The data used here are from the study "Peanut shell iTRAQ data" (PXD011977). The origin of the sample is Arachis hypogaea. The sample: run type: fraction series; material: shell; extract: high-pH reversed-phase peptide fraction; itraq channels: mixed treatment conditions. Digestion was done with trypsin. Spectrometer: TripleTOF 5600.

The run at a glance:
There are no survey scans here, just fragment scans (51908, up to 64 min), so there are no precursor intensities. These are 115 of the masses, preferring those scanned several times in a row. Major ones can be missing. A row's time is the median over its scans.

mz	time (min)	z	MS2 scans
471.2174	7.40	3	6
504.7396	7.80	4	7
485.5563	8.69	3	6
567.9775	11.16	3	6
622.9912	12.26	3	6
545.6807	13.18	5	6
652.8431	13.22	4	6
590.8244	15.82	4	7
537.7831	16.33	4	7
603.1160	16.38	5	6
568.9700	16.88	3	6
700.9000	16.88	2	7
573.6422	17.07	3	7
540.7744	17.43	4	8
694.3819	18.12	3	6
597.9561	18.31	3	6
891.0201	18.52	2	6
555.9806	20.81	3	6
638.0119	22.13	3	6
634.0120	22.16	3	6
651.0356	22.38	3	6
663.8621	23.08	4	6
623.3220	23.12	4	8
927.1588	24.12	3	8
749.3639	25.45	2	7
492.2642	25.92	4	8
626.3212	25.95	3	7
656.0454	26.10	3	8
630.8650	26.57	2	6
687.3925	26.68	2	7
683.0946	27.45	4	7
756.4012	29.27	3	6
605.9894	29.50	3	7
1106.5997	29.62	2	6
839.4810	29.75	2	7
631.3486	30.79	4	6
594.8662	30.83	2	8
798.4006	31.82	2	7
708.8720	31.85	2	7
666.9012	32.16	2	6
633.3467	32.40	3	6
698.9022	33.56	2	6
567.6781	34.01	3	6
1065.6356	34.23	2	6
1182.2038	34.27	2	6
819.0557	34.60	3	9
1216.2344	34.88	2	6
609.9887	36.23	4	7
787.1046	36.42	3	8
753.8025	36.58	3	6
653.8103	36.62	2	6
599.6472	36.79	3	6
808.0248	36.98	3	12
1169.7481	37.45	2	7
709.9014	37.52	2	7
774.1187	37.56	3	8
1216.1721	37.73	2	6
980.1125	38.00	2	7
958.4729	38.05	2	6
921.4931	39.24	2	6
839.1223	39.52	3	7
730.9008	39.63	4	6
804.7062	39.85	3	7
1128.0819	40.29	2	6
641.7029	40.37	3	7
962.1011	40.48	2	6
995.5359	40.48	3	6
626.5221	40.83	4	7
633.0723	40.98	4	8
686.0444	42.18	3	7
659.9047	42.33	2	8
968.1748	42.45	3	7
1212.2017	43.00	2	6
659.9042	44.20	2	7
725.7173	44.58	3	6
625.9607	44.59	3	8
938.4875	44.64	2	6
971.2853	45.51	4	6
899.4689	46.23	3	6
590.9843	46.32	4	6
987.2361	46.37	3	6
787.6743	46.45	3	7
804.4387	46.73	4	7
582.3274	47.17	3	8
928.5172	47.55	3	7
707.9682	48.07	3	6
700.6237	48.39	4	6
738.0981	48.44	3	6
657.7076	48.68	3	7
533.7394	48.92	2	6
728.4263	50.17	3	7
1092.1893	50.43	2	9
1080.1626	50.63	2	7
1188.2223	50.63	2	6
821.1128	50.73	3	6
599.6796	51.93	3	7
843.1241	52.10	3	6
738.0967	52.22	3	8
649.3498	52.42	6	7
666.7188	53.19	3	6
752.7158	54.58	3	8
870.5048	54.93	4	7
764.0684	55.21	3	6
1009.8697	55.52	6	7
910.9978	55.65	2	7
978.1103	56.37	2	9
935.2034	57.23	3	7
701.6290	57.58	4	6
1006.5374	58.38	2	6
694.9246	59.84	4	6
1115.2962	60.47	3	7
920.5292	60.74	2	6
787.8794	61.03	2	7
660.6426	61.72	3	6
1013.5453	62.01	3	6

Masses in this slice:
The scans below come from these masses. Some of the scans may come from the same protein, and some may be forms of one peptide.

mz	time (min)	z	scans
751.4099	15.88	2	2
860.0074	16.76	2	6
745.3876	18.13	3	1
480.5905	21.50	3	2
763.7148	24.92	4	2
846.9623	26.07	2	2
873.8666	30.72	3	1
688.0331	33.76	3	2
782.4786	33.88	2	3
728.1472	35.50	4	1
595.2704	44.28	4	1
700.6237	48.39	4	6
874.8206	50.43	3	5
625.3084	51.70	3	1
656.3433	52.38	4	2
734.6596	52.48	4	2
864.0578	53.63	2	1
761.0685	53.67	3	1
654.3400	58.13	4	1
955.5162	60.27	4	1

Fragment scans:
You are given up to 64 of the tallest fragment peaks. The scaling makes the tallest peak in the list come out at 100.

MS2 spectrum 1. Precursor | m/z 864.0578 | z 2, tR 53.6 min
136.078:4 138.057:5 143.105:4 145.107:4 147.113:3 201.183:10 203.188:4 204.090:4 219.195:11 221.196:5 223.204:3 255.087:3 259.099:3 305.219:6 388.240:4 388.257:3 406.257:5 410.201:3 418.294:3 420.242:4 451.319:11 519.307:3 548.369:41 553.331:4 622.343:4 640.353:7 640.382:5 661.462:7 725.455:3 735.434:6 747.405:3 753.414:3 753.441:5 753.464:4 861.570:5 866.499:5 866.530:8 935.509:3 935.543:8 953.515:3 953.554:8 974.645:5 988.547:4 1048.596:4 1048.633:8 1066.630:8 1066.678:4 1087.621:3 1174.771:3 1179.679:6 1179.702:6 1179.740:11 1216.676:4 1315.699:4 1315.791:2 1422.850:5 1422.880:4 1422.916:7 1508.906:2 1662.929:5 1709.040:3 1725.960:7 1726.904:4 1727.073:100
Best candidate: (itraq8)-TFSLLSLLPK(itraq8)
Est. probability: 0.99
Source protein: 5-methyltetrahydropteroyltriglutamate--homocysteine S-methyltransferase (Ahy_B06g084100, A0A444YR86)
Interpreted peaks: 451.319 y1, 548.369 y2, 661.462 y3, 861.570 y5, 974.645 y6, 1174.771 y8, 406.257 b1, 553.331 b2, 640.353 b3, 753.441 b4, 866.530 b5, 953.554 b6, 1066.630 b7, 1179.740 b8, 622.343 b3-H2O, 735.434 b4-H2O, 935.543 b6-H2O, 1048.633 b7-H2O

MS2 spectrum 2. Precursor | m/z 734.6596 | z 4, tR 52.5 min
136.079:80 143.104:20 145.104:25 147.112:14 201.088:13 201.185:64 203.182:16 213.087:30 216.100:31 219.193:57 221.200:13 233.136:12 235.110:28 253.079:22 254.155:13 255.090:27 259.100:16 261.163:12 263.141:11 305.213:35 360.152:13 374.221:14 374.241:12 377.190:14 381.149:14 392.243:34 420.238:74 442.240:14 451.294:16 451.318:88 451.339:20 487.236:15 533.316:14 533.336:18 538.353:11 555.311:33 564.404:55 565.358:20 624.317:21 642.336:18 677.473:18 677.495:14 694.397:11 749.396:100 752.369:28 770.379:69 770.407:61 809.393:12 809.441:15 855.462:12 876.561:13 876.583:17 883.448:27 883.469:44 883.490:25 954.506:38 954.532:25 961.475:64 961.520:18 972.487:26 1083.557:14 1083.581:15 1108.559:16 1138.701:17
Best candidate: (itraq8)-SYSQLAEETGLTNVYVAQLLK(itraq8)
Est. probability: 0.99
Source protein: Cyanate hydratase (CYN, A0A445C853)
Interpreted peaks: 451.318 y1, 564.404 y2, 677.495 y3, 876.583 y5, 1138.701 y7, 392.243 b1, 555.311 b2, 642.336 b3, 770.407 b4, 883.490 b5, 954.532 b6, 1083.557 b7, 624.317 b3-H2O, 305.213 intact tag

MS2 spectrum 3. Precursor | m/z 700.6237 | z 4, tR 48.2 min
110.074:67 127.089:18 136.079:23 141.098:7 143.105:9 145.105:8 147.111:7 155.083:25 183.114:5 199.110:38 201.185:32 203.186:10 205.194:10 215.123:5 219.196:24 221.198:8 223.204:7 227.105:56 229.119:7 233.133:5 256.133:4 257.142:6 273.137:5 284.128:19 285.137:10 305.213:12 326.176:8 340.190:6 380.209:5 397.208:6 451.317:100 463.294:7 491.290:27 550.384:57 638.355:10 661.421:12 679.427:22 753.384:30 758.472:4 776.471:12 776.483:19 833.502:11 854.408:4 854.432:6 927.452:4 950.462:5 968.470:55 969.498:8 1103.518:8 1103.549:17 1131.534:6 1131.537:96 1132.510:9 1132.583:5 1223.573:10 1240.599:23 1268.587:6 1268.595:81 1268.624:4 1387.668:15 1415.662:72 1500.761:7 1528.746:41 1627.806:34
Best candidate: (itraq8)-WFDTNYHFIVPELGPEVK(itraq8)
Est. probability: 0.99
Source protein: 5-methyltetrahydropteroyltriglutamate--homocysteine S-methyltransferase (Ahy_B06g084100, A0A444YR86)
Interpreted peaks: 451.317 y1, 550.384 y2, 679.427 y3, 776.483 y4, 833.502 y5, 491.290 b1, 638.355 b2, 753.384 b3, 854.432 b4, 968.470 b5, 1131.537 b6, 1268.595 b7, 1415.662 b8, 1528.746 b9, 1627.806 b10, 927.452 b12 2+, 661.421 y3-H2O, 758.472 y4-H2O, 950.462 b5-H2O, 463.294 a1, 1240.599 a7, 1387.668 a8, 1500.761 a9, 229.119 int(EV), 397.208 int(PELG), 305.213 intact tag

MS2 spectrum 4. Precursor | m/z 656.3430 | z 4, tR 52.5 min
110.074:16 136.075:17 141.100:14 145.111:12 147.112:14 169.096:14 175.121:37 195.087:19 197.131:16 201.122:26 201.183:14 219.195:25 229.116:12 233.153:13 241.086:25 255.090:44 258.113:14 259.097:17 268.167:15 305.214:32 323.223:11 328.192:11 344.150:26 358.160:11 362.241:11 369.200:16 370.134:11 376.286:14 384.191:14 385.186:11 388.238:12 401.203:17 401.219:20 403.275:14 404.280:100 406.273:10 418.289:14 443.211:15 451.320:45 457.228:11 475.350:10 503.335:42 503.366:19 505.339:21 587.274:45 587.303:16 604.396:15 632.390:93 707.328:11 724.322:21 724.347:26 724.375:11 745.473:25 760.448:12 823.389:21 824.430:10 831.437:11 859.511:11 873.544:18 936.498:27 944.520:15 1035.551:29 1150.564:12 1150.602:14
Best candidate: (itraq8)-VVELQEELDIDVLVHGEPER
Est. probability: 0.99
Source protein: 5-methyltetrahydropteroyltriglutamate--homocysteine S-methyltransferase (Ahy_B06g084100, A0A444YR86)
Interpreted peaks: 175.121 y1, 401.219 y3, 587.274 y5, 724.347 y6, 936.498 y8, 1035.551 y9, 1150.602 y10, 404.280 b1, 632.390 b3, 745.473 b4, 873.544 b5, 384.191 y3-NH3, 707.328 y6-NH3, 376.286 a1, 475.350 a2, 604.396 a3, 328.192 int(IDV), 344.150 int(DID), 110.074 Imm-H, 305.214 intact tag

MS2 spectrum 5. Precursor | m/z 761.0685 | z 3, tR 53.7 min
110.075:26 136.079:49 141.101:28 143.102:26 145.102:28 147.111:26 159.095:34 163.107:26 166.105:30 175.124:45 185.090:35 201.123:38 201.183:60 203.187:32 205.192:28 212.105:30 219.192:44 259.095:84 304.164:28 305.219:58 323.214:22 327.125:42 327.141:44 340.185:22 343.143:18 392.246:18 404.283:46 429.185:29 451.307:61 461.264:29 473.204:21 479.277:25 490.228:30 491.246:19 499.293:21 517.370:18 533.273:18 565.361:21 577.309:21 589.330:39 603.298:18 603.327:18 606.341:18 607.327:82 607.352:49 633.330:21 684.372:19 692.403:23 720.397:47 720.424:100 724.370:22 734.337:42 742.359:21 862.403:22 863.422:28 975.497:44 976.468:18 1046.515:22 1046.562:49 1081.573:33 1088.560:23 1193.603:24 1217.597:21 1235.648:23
Best candidate: (itraq8)-SSQIPNDFLLQMLGEER
Est. probability: 0.99
Source protein: peptidylprolyl isomerase (Ahy_A07g035872, A0A445CEP7)
Interpreted peaks: 304.164 y2, 490.228 y4, 603.298 y5, 734.337 y6, 862.403 y7, 975.497 y8, 1088.560 y9, 1235.648 y10, 392.246 b1, 479.277 b2, 607.327 b3, 720.424 b4, 1046.562 b7, 1193.603 b8, 473.204 y4-NH3, 461.264 b2-H2O, 589.330 b3-H2O

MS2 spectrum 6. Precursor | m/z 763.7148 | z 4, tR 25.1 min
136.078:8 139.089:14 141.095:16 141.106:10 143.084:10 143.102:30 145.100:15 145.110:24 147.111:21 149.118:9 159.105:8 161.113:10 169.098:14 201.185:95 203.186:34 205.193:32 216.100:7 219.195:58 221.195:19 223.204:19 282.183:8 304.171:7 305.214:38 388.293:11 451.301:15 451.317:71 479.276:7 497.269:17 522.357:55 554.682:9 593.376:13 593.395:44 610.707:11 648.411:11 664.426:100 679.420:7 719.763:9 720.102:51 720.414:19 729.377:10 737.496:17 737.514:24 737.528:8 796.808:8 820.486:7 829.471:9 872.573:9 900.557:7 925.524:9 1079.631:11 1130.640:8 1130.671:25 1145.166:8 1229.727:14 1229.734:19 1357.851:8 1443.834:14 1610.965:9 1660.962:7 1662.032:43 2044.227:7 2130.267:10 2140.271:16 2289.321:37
Best candidate: (itraq8)-K(itraq8)YTEVK(itraq8)PALTNMVAAAK(itraq8)
Est. probability: 0.99
Source protein: 5-methyltetrahydropteroyltriglutamate--homocysteine S-methyltransferase (Ahy_B06g084100, A0A444YR86)
Interpreted peaks: 451.317 y1, 522.357 y2, 593.395 y3, 664.426 y4, 737.514 b1, 1130.671 b4, 1229.734 b5, 1662.032 b6, 554.682 b6 3+, 610.707 b8 3+, 648.411 b9 3+, 2044.227 b10, 720.102 b11 3+, 2289.321 b12, 1145.166 b12 2+, 796.808 b13 3+, 820.486 b14 3+, 2140.271 b11-H2O, 872.573 a2, 169.098 int(PA), 282.183 int(PAL), 497.269 int(PALTN), 136.078 Imm-Y, 305.214 intact tag

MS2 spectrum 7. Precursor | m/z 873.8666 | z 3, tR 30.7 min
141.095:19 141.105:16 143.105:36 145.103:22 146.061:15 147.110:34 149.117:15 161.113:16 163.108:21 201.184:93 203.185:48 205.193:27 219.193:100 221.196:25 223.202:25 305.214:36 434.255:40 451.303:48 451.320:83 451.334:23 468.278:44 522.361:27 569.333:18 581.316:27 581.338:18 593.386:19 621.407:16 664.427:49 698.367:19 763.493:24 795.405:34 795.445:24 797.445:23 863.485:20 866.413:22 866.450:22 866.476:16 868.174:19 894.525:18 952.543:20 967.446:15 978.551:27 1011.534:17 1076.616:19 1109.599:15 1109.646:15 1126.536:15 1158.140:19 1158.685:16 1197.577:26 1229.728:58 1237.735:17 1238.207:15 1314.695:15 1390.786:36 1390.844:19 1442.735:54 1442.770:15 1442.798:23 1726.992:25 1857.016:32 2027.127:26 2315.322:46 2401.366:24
Relative to scan 6, the neutral mass is about 432.25 Da lighter. Shared peaks include that scan's y1, y2, y3 and y4.
Best candidate: (itraq8)-YTEVK(itraq8)PALTNMVAAAK(itraq8)
Est. probability: 0.99
Source protein: 5-methyltetrahydropteroyltriglutamate--homocysteine S-methyltransferase (Ahy_B06g084100, A0A444YR86)
Interpreted peaks: 451.320 y1, 522.361 y2, 593.386 y3, 664.427 y4, 763.493 y5, 894.525 y6, 1109.646 y8, 1390.786 y11, 1076.616 y15 2+, 468.278 b1, 569.333 b2, 698.367 b3, 797.445 b4, 1229.728 b5, 863.485 b10 2+, 1857.016 b11, 978.551 b12 2+, 2027.127 b13, 868.174 precursor-NH3 3+, 305.214 intact tag
Likely also present: (itraq8)-EFVDAMEAVK(itraq8) (2+), giving 581.316 b2, 866.450 b5, 952.543 y6, 1126.536 b7, 1197.577 b8

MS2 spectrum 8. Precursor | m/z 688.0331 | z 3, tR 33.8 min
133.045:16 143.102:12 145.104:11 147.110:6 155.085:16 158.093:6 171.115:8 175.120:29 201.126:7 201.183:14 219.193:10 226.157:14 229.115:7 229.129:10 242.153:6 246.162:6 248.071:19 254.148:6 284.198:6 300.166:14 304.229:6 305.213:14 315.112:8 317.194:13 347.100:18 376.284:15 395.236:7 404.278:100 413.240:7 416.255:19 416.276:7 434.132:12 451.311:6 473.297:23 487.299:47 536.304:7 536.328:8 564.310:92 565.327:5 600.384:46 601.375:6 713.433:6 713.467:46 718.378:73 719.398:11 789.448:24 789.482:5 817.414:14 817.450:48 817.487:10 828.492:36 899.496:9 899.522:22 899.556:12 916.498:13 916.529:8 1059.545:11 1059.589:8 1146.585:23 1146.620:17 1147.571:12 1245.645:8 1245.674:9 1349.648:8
Best candidate: (itraq8)-VC(cam)PGVVSC(cam)ADILAVAAR
Est. probability: 0.99
Source protein: Peroxidase (Ahy_A10g048712, A0A445B5N9)
Interpreted peaks: 175.120 y1, 317.194 y3, 416.255 y4, 487.299 y5, 600.384 y6, 713.467 y7, 828.492 y8, 899.522 y9, 1059.545 y10, 1146.585 y11, 1245.674 y12, 404.278 b1, 564.310 b2, 718.378 b4, 817.450 b5, 916.529 b6, 1349.648 b10, 158.093 y1-NH3, 229.129 y2-NH3, 300.166 y3-NH3, 376.284 a1, 229.115 int(DI), 248.071 int(SC(cam)), 254.148 int(PGV), 284.198 int(LAV), 315.112 int(C(cam)PG), 347.100 int(C(cam)AD), 413.240 int(ADIL), 434.132 int(SC(cam)AD), 305.213 intact tag

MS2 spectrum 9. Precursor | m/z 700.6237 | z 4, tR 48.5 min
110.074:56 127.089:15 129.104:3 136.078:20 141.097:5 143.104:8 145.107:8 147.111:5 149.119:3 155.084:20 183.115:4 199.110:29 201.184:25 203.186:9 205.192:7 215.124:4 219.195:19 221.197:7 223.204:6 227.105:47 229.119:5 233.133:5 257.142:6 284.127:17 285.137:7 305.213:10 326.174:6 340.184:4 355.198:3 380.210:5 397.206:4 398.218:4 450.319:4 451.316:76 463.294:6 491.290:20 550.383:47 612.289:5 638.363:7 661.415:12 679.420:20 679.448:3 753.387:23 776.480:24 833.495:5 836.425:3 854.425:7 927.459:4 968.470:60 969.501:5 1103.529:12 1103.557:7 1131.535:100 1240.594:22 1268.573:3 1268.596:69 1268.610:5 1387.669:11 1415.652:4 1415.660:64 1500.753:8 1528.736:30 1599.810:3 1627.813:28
Same precursor as scan 3 and at about the same time. Shared peaks include that scan's b9, b10, b12 2+, y1, y2, y3, y4 and y5.
Best candidate: (itraq8)-WFDTNYHFIVPELGPEVK(itraq8)
Est. probability: 0.99
Source protein: 5-methyltetrahydropteroyltriglutamate--homocysteine S-methyltransferase (Ahy_B06g084100, A0A444YR86)
Interpreted peaks: 451.316 y1, 550.383 y2, 679.420 y3, 776.480 y4, 833.495 y5, 491.290 b1, 638.363 b2, 753.387 b3, 854.425 b4, 968.470 b5, 1131.535 b6, 1268.596 b7, 1415.660 b8, 1528.736 b9, 1627.813 b10, 927.459 b12 2+, 661.415 y3-H2O, 836.425 b4-H2O, 463.294 a1, 1240.594 a7, 1387.669 a8, 1500.753 a9, 1599.810 a10, 229.119 int(EV), 340.184 int(PEL), 397.206 int(PELG), 398.218 int(HFI), 110.074 Imm-H, 136.078 Imm-Y, 305.213 intact tag

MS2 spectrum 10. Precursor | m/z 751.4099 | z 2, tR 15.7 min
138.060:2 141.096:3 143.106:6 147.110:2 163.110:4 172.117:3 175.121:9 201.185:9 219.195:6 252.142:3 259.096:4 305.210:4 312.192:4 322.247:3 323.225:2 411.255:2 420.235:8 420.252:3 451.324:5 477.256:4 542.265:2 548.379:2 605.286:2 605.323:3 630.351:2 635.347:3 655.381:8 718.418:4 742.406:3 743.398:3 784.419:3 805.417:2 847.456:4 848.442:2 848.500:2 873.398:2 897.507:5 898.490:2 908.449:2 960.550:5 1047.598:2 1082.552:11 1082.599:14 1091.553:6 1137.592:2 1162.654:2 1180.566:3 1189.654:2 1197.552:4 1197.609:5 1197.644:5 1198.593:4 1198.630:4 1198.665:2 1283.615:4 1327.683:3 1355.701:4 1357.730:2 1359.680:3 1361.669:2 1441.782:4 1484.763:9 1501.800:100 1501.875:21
Best candidate: (itraq8)-DGQLELMVHR
Est. probability: 0.70
Not ruled out: (itraq8)-DGQIELMVHR 0.30
Mass alone cannot separate the I and L versions.
Source protein: Alpha-mannosidase (Ahy_B08g089041, A0A444XWI3)
Interpreted peaks for the first candidate: 175.121 y1, 411.255 y3, 655.381 y5, 784.419 y6, 897.507 y7, 1082.599 y9, 420.235 b1, 477.256 b2, 605.323 b3, 718.418 b4, 847.456 b5, 960.550 b6, 1091.553 b7, 1327.683 b9, 742.406 precursor-H2O 2+

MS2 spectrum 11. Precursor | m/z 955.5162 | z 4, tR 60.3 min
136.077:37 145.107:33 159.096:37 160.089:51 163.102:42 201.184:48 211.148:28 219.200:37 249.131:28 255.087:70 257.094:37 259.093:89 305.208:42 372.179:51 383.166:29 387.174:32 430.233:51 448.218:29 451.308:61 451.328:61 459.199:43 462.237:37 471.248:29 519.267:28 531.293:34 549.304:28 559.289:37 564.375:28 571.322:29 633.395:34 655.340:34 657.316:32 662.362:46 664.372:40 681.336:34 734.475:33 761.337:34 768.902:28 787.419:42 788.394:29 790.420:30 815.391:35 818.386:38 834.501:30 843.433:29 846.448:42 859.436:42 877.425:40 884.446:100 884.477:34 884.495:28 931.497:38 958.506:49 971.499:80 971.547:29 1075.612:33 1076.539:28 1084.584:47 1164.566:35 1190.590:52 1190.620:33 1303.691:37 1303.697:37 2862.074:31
Best candidate: (itraq8)-EDLQSVVDLMEPYGQISNGIELLSPPLDWTR
Est. probability: 0.90
Source protein: AAA+ ATPase domain-containing protein (Ahy_A09g044176, A0A445BJM4)
Interpreted peaks: 462.237 y3, 787.419 y6, 884.477 y7, 971.499 y8, 1084.584 y9, 662.362 b3, 790.420 b4, 1075.612 b7, 1190.620 b8, 1303.697 b9, 655.340 y11-NH3 2+, 859.436 b5-H2O, 958.506 b6-H2O, 559.289 int(PYGQI), 136.077 Imm-Y

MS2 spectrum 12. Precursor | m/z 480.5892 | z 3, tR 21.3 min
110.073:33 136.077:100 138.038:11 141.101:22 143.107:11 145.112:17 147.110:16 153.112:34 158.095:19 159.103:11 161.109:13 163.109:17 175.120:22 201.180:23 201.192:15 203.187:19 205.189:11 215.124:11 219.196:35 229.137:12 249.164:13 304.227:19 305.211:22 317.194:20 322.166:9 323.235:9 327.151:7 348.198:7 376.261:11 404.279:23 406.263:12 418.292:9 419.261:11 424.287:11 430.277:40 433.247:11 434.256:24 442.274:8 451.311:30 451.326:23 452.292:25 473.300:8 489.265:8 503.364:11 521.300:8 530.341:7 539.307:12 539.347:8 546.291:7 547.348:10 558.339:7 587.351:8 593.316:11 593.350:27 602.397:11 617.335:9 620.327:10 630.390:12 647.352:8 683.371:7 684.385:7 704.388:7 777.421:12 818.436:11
Best candidate: (itraq8)-FSSGYYLAAR with an M+1 precursor
Est. probability: 0.99
Source protein: Alpha-mannosidase (Ahy_B08g089041, A0A444XWI3)
Interpreted peaks: 175.120 y1, 317.194 y3, 159.103 y3 2+, 430.277 y4, 593.350 y5, 539.307 b2, 683.371 b4, 158.095 y1-NH3, 521.300 b2-H2O, 424.287 a1, 136.077 Imm-Y, 305.211 intact tag

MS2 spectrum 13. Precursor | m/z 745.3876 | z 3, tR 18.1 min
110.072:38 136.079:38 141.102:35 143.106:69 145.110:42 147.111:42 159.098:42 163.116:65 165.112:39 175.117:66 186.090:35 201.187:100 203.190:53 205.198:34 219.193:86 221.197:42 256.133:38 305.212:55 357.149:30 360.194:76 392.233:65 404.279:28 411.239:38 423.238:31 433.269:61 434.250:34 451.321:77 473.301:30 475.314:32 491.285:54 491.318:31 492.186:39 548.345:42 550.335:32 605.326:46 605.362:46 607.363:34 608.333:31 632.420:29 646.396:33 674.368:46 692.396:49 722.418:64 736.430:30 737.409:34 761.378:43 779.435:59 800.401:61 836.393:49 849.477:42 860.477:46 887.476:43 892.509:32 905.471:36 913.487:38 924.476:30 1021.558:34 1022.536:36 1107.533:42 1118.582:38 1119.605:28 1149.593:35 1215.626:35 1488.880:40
Best candidate: (itraq8)-SVGGSSLEDGQIELM(ox)VHR
Est. probability: 0.98
Source protein: a variant or close relative of Alpha-mannosidase (Ahy_B08g089041, A0A444XWI3)
Interpreted peaks: 175.117 y1, 411.239 y3, 800.401 y6, 913.487 y7, 491.318 b2, 548.345 b3, 605.362 b4, 692.396 b5, 779.435 b6, 892.509 b7, 1021.558 b8, 473.301 b2-H2O, 674.368 b5-H2O, 1118.582 b9-H2O, 110.072 Imm-H

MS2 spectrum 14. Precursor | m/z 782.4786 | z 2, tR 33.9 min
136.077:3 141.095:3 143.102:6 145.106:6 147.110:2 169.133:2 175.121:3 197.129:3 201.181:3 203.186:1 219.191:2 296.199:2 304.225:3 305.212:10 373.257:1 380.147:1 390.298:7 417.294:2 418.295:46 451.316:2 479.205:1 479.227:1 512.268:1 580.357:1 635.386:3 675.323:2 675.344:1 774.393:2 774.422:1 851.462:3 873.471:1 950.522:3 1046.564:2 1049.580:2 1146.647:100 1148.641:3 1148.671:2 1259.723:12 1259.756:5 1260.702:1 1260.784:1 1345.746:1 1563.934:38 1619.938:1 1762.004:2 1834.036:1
Best candidate: (itraq8)-IPVVSEYVVVR
Est. probability: 0.99
Source protein: Alpha-mannosidase (Ahy_B08g089041, A0A444XWI3)
Interpreted peaks: 175.121 y1, 373.257 y3, 635.386 y5, 851.462 y7, 950.522 y8, 1049.580 y9, 1146.647 y10, 418.295 b1, 390.298 a1, 1563.934 precursor, 169.133 int(PV-CO), 197.129 int(PV), 380.147 int(SEY), 512.268 int(PVVSE), 136.077 Imm-Y, 305.212 intact tag

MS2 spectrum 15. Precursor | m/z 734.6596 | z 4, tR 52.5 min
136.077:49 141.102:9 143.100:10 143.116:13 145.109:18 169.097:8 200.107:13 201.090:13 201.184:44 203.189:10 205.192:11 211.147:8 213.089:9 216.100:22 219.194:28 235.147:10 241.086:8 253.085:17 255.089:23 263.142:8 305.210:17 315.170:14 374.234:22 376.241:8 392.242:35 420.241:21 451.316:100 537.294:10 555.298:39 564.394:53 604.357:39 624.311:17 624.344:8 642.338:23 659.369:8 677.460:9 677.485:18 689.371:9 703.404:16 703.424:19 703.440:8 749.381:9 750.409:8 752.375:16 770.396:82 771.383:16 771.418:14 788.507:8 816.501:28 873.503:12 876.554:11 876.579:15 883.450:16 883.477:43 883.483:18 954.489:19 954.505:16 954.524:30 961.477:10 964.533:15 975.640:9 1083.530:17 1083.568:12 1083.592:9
Same precursor as scan 2 and at about the same time. The peaks in common include that scan's b4, b5, b6, b7, y1, y2, y3 and y5.
Best candidate: (itraq8)-SYSQLAEETGLTNVYVAQLLK(itraq8)
Est. probability: 0.99
Source protein: Cyanate hydratase (CYN, A0A445C853)
Interpreted peaks: 451.316 y1, 564.394 y2, 677.485 y3, 876.579 y5, 975.640 y6, 392.242 b1, 555.298 b2, 642.338 b3, 770.396 b4, 883.483 b5, 954.524 b6, 1083.568 b7, 788.507 y4-NH3, 537.294 b2-H2O, 752.375 b4-H2O, 136.077 Imm-Y, 305.210 intact tag

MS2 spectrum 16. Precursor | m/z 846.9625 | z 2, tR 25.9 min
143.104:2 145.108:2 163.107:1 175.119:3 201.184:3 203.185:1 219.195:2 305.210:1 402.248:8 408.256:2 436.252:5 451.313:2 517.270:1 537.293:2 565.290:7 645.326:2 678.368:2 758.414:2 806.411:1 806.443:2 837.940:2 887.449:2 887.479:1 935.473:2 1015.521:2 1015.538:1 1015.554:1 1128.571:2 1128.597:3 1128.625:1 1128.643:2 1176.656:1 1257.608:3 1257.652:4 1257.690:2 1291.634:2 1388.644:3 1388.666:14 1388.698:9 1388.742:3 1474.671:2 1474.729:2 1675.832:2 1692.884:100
Best candidate: (itraq8)-MELQEIQDNIR
Est. probability: 0.99
Source protein: Uncharacterized protein (Ahy_A03g015895, A0A445E1S0)
Interpreted peaks: 175.119 y1, 402.248 y3, 517.270 y4, 645.326 y5, 758.414 y6, 887.449 y7, 1015.521 y8, 1128.597 y9, 1257.652 y10, 436.252 b1, 565.290 b2, 678.368 b3, 806.443 b4, 935.473 b5, 1291.634 b8, 1388.666 b9-NH3, 408.256 a1, 537.293 a2, 837.940 precursor-H2O 2+, 1692.884 precursor, 305.210 intact tag

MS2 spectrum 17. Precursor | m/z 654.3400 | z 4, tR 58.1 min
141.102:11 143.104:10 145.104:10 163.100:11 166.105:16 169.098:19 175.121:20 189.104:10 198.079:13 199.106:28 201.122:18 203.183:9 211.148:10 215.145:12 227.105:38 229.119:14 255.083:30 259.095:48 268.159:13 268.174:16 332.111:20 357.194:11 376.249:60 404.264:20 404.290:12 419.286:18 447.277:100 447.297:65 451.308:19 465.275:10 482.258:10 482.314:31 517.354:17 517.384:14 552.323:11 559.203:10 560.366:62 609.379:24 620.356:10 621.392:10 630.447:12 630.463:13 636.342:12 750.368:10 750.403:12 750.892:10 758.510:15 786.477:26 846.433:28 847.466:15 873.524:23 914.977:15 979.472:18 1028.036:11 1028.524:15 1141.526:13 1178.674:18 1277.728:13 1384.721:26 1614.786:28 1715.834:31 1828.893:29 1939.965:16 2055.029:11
Best candidate: (itraq8)-AALPELTDDLLEEMMRPPLR
Est. probability: 0.99
Source protein: a variant or close relative of Cyanate hydratase (CYN, A0A445C853)
Interpreted peaks: 175.121 y1, 482.314 y4, 636.342 y10 2+, 1384.721 y11, 750.403 y12 2+, 1614.786 y13, 1715.834 y14, 914.977 y15 2+, 979.472 y16 2+, 2055.029 y17, 1028.036 y17 2+, 376.249 b1, 447.297 b2, 560.366 b3, 786.477 b5, 465.275 y4-NH3, 621.392 y5-NH3, 1939.965 y16-H2O, 419.286 a2, 332.111 int(TDD), 482.258 int(MRPP)

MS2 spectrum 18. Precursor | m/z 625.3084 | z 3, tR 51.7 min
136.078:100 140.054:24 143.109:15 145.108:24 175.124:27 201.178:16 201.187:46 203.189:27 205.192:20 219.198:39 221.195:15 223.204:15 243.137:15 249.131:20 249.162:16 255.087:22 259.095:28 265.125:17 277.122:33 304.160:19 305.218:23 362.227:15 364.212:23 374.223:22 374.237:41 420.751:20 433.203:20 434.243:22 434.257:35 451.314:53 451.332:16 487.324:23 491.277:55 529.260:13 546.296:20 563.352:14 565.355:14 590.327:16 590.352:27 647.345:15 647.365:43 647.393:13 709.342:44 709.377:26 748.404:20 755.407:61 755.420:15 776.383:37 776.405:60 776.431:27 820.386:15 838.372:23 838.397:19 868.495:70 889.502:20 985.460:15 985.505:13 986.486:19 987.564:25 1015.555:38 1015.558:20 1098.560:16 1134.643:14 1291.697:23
Best candidate: (itraq8)-EGVGELFEYLEER
Est. probability: 0.99
Source protein: 5'-nucleotidase (Ahy_B09g098454, A0A444XRX0)
Interpreted peaks: 304.160 y2, 433.203 y3, 546.296 y4, 709.342 y5, 838.397 y6, 985.460 y7, 1098.560 y8, 434.257 b1, 491.277 b2, 590.352 b3, 647.365 b4, 776.405 b5, 889.502 b6, 529.260 y4-NH3, 820.386 y6-H2O, 136.078 Imm-Y

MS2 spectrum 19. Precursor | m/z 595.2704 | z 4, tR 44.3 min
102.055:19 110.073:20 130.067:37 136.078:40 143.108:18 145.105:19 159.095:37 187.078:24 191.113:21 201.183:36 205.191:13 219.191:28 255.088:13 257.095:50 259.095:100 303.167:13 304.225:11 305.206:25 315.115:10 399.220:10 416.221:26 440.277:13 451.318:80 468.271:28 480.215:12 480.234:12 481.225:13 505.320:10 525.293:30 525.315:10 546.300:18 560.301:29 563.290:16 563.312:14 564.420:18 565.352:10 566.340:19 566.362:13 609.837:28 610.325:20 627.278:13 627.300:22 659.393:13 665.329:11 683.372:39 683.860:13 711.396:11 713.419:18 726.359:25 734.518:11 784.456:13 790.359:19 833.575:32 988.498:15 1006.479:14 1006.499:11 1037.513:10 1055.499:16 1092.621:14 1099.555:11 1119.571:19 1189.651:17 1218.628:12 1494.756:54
Best candidate: (itraq8)-YGWTGGEIGFDTYFSM(ox)AR
Est. probability: 0.90
Source protein: 5-methyltetrahydropteroyltriglutamate--homocysteine S-methyltransferase (Ahy_B06g084100, A0A444YR86)
Interpreted peaks: 480.215 y4, 627.300 y5, 790.359 y6, 468.271 b1, 525.293 b2, 1055.499 b7, 416.221 y4-CH4SO, 563.290 y5-CH4SO, 1037.513 b7-H2O, 440.277 a1, 683.372 a3, 102.055 Imm-E, 136.078 Imm-Y

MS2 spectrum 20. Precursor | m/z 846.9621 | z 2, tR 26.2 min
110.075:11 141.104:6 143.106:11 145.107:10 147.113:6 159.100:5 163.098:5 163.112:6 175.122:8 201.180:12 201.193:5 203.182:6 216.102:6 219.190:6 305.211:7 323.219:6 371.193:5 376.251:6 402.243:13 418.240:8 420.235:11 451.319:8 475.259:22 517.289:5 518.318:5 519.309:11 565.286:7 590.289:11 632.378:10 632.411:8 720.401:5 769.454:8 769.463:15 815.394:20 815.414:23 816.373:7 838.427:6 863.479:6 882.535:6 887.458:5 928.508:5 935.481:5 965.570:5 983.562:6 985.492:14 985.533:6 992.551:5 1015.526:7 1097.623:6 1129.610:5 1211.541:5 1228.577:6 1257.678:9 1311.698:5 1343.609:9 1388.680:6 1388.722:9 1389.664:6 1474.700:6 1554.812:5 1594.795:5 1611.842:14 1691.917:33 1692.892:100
Same precursor as scan 16 and at about the same time. The peaks in common include scan 16's b2, b5, y1, y3, y7 and y8.
Best candidate: (itraq8)-MELQEIQDNIR
Est. probability: 0.90
Source protein: Uncharacterized protein (Ahy_A03g015895, A0A445E1S0)
Interpreted peaks: 175.122 y1, 402.243 y3, 887.458 y7, 1015.526 y8, 565.286 b2, 935.481 b5, 371.193 y6-NH3 2+, 1388.680 b9-NH3, 838.427 precursor-NH3 2+, 1692.892 precursor, 305.211 intact tag

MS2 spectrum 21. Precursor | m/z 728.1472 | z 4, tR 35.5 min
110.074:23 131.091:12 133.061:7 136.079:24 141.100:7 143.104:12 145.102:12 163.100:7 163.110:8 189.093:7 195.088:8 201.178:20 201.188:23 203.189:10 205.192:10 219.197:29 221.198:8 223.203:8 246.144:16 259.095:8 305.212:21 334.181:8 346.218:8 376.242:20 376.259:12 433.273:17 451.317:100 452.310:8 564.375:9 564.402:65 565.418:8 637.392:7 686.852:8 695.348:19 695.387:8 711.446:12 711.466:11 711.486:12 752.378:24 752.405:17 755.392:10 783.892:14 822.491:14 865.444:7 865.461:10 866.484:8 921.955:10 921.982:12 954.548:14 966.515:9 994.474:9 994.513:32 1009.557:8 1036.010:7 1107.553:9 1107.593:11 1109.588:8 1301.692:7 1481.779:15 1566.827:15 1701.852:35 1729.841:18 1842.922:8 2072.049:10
Best candidate: (itraq8)-AGFDGIEIHGAHGYLIDQFLK(itraq8)
Est. probability: 0.99
Source protein: NADH:flavin oxidoreductase/NADH oxidase N-terminal domain-containing protein (Ahy_Scaffold9g108598, A0A444WMX5)
Interpreted peaks: 451.317 y1, 564.402 y2, 711.466 y3, 954.548 y5, 376.242 b1, 433.273 b2, 752.378 b5, 865.461 b6, 994.513 b7, 1107.593 b8, 1301.692 b10, 686.852 b11 2+, 755.392 b12 2+, 1566.827 b13, 783.892 b13 2+, 1729.841 b14, 865.444 b14 2+, 1842.922 b15, 921.982 b15 2+, 1036.010 b17 2+, 822.491 y4-NH3, 966.515 a7, 1701.852 a14, 195.088 int(HG), 110.074 Imm-H, 136.079 Imm-Y, 305.212 intact tag

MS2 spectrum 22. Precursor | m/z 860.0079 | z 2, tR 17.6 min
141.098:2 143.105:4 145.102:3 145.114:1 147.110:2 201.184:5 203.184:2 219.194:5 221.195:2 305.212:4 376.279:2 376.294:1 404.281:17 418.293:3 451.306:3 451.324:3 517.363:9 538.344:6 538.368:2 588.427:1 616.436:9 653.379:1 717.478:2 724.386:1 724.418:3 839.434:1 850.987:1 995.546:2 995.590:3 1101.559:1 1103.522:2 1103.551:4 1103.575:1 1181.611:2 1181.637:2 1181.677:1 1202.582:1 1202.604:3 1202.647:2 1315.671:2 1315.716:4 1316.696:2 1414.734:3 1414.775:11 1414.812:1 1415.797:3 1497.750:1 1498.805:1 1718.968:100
Best candidate: (itraq8)-LSIGYTEAEK(itraq8)
Est. probability: 0.65
Not ruled out: another sequence or form 0.35
Source protein: Alpha-mannosidase (Ahy_B08g089041, A0A444XWI3), if the peptide is right
Interpreted peaks: 451.324 y1, 1101.559 y7, 418.293 b1, 850.987 precursor-H2O 2+, 1718.968 precursor, 305.212 intact tag

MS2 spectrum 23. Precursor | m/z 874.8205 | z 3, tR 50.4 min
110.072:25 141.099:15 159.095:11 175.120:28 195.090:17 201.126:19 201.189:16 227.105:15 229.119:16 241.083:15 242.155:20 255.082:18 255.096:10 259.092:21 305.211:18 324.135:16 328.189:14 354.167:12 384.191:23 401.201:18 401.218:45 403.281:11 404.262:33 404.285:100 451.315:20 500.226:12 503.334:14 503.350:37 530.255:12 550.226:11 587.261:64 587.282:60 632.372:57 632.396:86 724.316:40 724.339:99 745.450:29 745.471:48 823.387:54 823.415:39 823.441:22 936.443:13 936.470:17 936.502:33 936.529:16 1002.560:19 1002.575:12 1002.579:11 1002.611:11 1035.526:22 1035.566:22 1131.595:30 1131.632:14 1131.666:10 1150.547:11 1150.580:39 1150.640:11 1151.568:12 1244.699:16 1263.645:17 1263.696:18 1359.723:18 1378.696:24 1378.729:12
Same neutral mass as scan 4, at another charge, but 2 min earlier. The peaks in common include that scan's b4, y1, y3, y5, y6, y8, y9 and y10.
Best candidate: (itraq8)-VVELQEELDIDVLVHGEPER
Est. probability: 0.99
Source protein: 5-methyltetrahydropteroyltriglutamate--homocysteine S-methyltransferase (Ahy_B06g084100, A0A444YR86)
Interpreted peaks: 175.120 y1, 401.218 y3, 530.255 y4, 587.282 y5, 724.339 y6, 823.415 y7, 936.502 y8, 1035.566 y9, 1150.580 y10, 1263.645 y11, 1378.696 y12, 404.285 b1, 503.350 b2, 632.396 b3, 745.471 b4, 1002.579 b6, 1131.632 b7, 1244.699 b8, 1359.723 b9, 384.191 y3-NH3, 195.090 int(HG), 227.105 int(EP), 229.119 int(VE), 241.083 int(EE-H2O), 259.092 int(EE), 328.189 int(IDV), 110.072 Imm-H, 305.211 intact tag

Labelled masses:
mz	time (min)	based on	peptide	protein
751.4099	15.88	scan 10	(itraq8)-DGQLELMVHR (I or L uncertain)	Alpha-mannosidase (A0A444XWI3)
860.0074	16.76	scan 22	(itraq8)-LSIGYTEAEK(itraq8) (uncertain)	Alpha-mannosidase (A0A444XWI3), if the peptide is right
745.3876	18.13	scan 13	(itraq8)-SVGGSSLEDGQIELM(ox)VHR	a variant or close relative of Alpha-mannosidase (A0A444XWI3)
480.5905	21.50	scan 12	(itraq8)-FSSGYYLAAR with an M+1 precursor	Alpha-mannosidase (A0A444XWI3)
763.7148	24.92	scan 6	(itraq8)-K(itraq8)YTEVK(itraq8)PALTNMVAAAK(itraq8)	5-methyltetrahydropteroyltriglutamate--homocysteine S-methyltransferase (A0A444YR86)
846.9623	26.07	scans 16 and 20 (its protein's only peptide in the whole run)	(itraq8)-MELQEIQDNIR	Uncharacterized protein (A0A445E1S0) (rests on one peptide)
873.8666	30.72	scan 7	(itraq8)-YTEVK(itraq8)PALTNMVAAAK(itraq8)	5-methyltetrahydropteroyltriglutamate--homocysteine S-methyltransferase (A0A444YR86)
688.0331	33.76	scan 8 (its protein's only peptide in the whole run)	(itraq8)-VC(cam)PGVVSC(cam)ADILAVAAR	Peroxidase (A0A445B5N9) (rests on one peptide)
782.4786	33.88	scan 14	(itraq8)-IPVVSEYVVVR	Alpha-mannosidase (A0A444XWI3)
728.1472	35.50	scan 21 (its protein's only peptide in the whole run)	(itraq8)-AGFDGIEIHGAHGYLIDQFLK(itraq8)	NADH:flavin oxidoreductase/NADH oxidase N-terminal domain-containing protein (A0A444WMX5) (rests on one peptide)
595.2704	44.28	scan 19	(itraq8)-YGWTGGEIGFDTYFSM(ox)AR	5-methyltetrahydropteroyltriglutamate--homocysteine S-methyltransferase (A0A444YR86)
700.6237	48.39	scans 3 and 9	(itraq8)-WFDTNYHFIVPELGPEVK(itraq8)	5-methyltetrahydropteroyltriglutamate--homocysteine S-methyltransferase (A0A444YR86)
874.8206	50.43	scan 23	(itraq8)-VVELQEELDIDVLVHGEPER	5-methyltetrahydropteroyltriglutamate--homocysteine S-methyltransferase (A0A444YR86)
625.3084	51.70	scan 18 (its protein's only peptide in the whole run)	(itraq8)-EGVGELFEYLEER	5'-nucleotidase (A0A444XRX0) (rests on one peptide)
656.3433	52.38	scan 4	(itraq8)-VVELQEELDIDVLVHGEPER	5-methyltetrahydropteroyltriglutamate--homocysteine S-methyltransferase (A0A444YR86)
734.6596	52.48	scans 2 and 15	(itraq8)-SYSQLAEETGLTNVYVAQLLK(itraq8)	CYN
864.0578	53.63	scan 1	(itraq8)-TFSLLSLLPK(itraq8)	5-methyltetrahydropteroyltriglutamate--homocysteine S-methyltransferase (A0A444YR86)
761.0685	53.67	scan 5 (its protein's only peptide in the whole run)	(itraq8)-SSQIPNDFLLQMLGEER	peptidylprolyl isomerase (A0A445CEP7) (rests on one peptide)
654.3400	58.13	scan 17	(itraq8)-AALPELTDDLLEEMMRPPLR	a variant or close relative of CYN
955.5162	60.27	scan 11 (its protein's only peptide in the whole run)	(itraq8)-EDLQSVVDLMEPYGQISNGIELLSPPLDWTR	AAA+ ATPase domain-containing protein (A0A445BJM4) (rests on one peptide)

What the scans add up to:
- Scans 1, 3, 4, 6, 7, 9, 19 and 23: 6 peptides of 5-methyltetrahydropteroyltriglutamate--homocysteine S-methyltransferase (Ahy_B06g084100, A0A444YR86). These scans cover residues 119-136, 149-166, 211-220, 512-531 and 777-793 of its 801 residues.
- Scans 2, 15 and 17: 2 peptides of Cyanate hydratase (CYN, A0A445C853) or of its close relatives.
- Scans 10, 12, 13 and 14: 4 peptides of Alpha-mannosidase (Ahy_B08g089041, A0A444XWI3) or of its close relatives. Scan 22 may belong here too.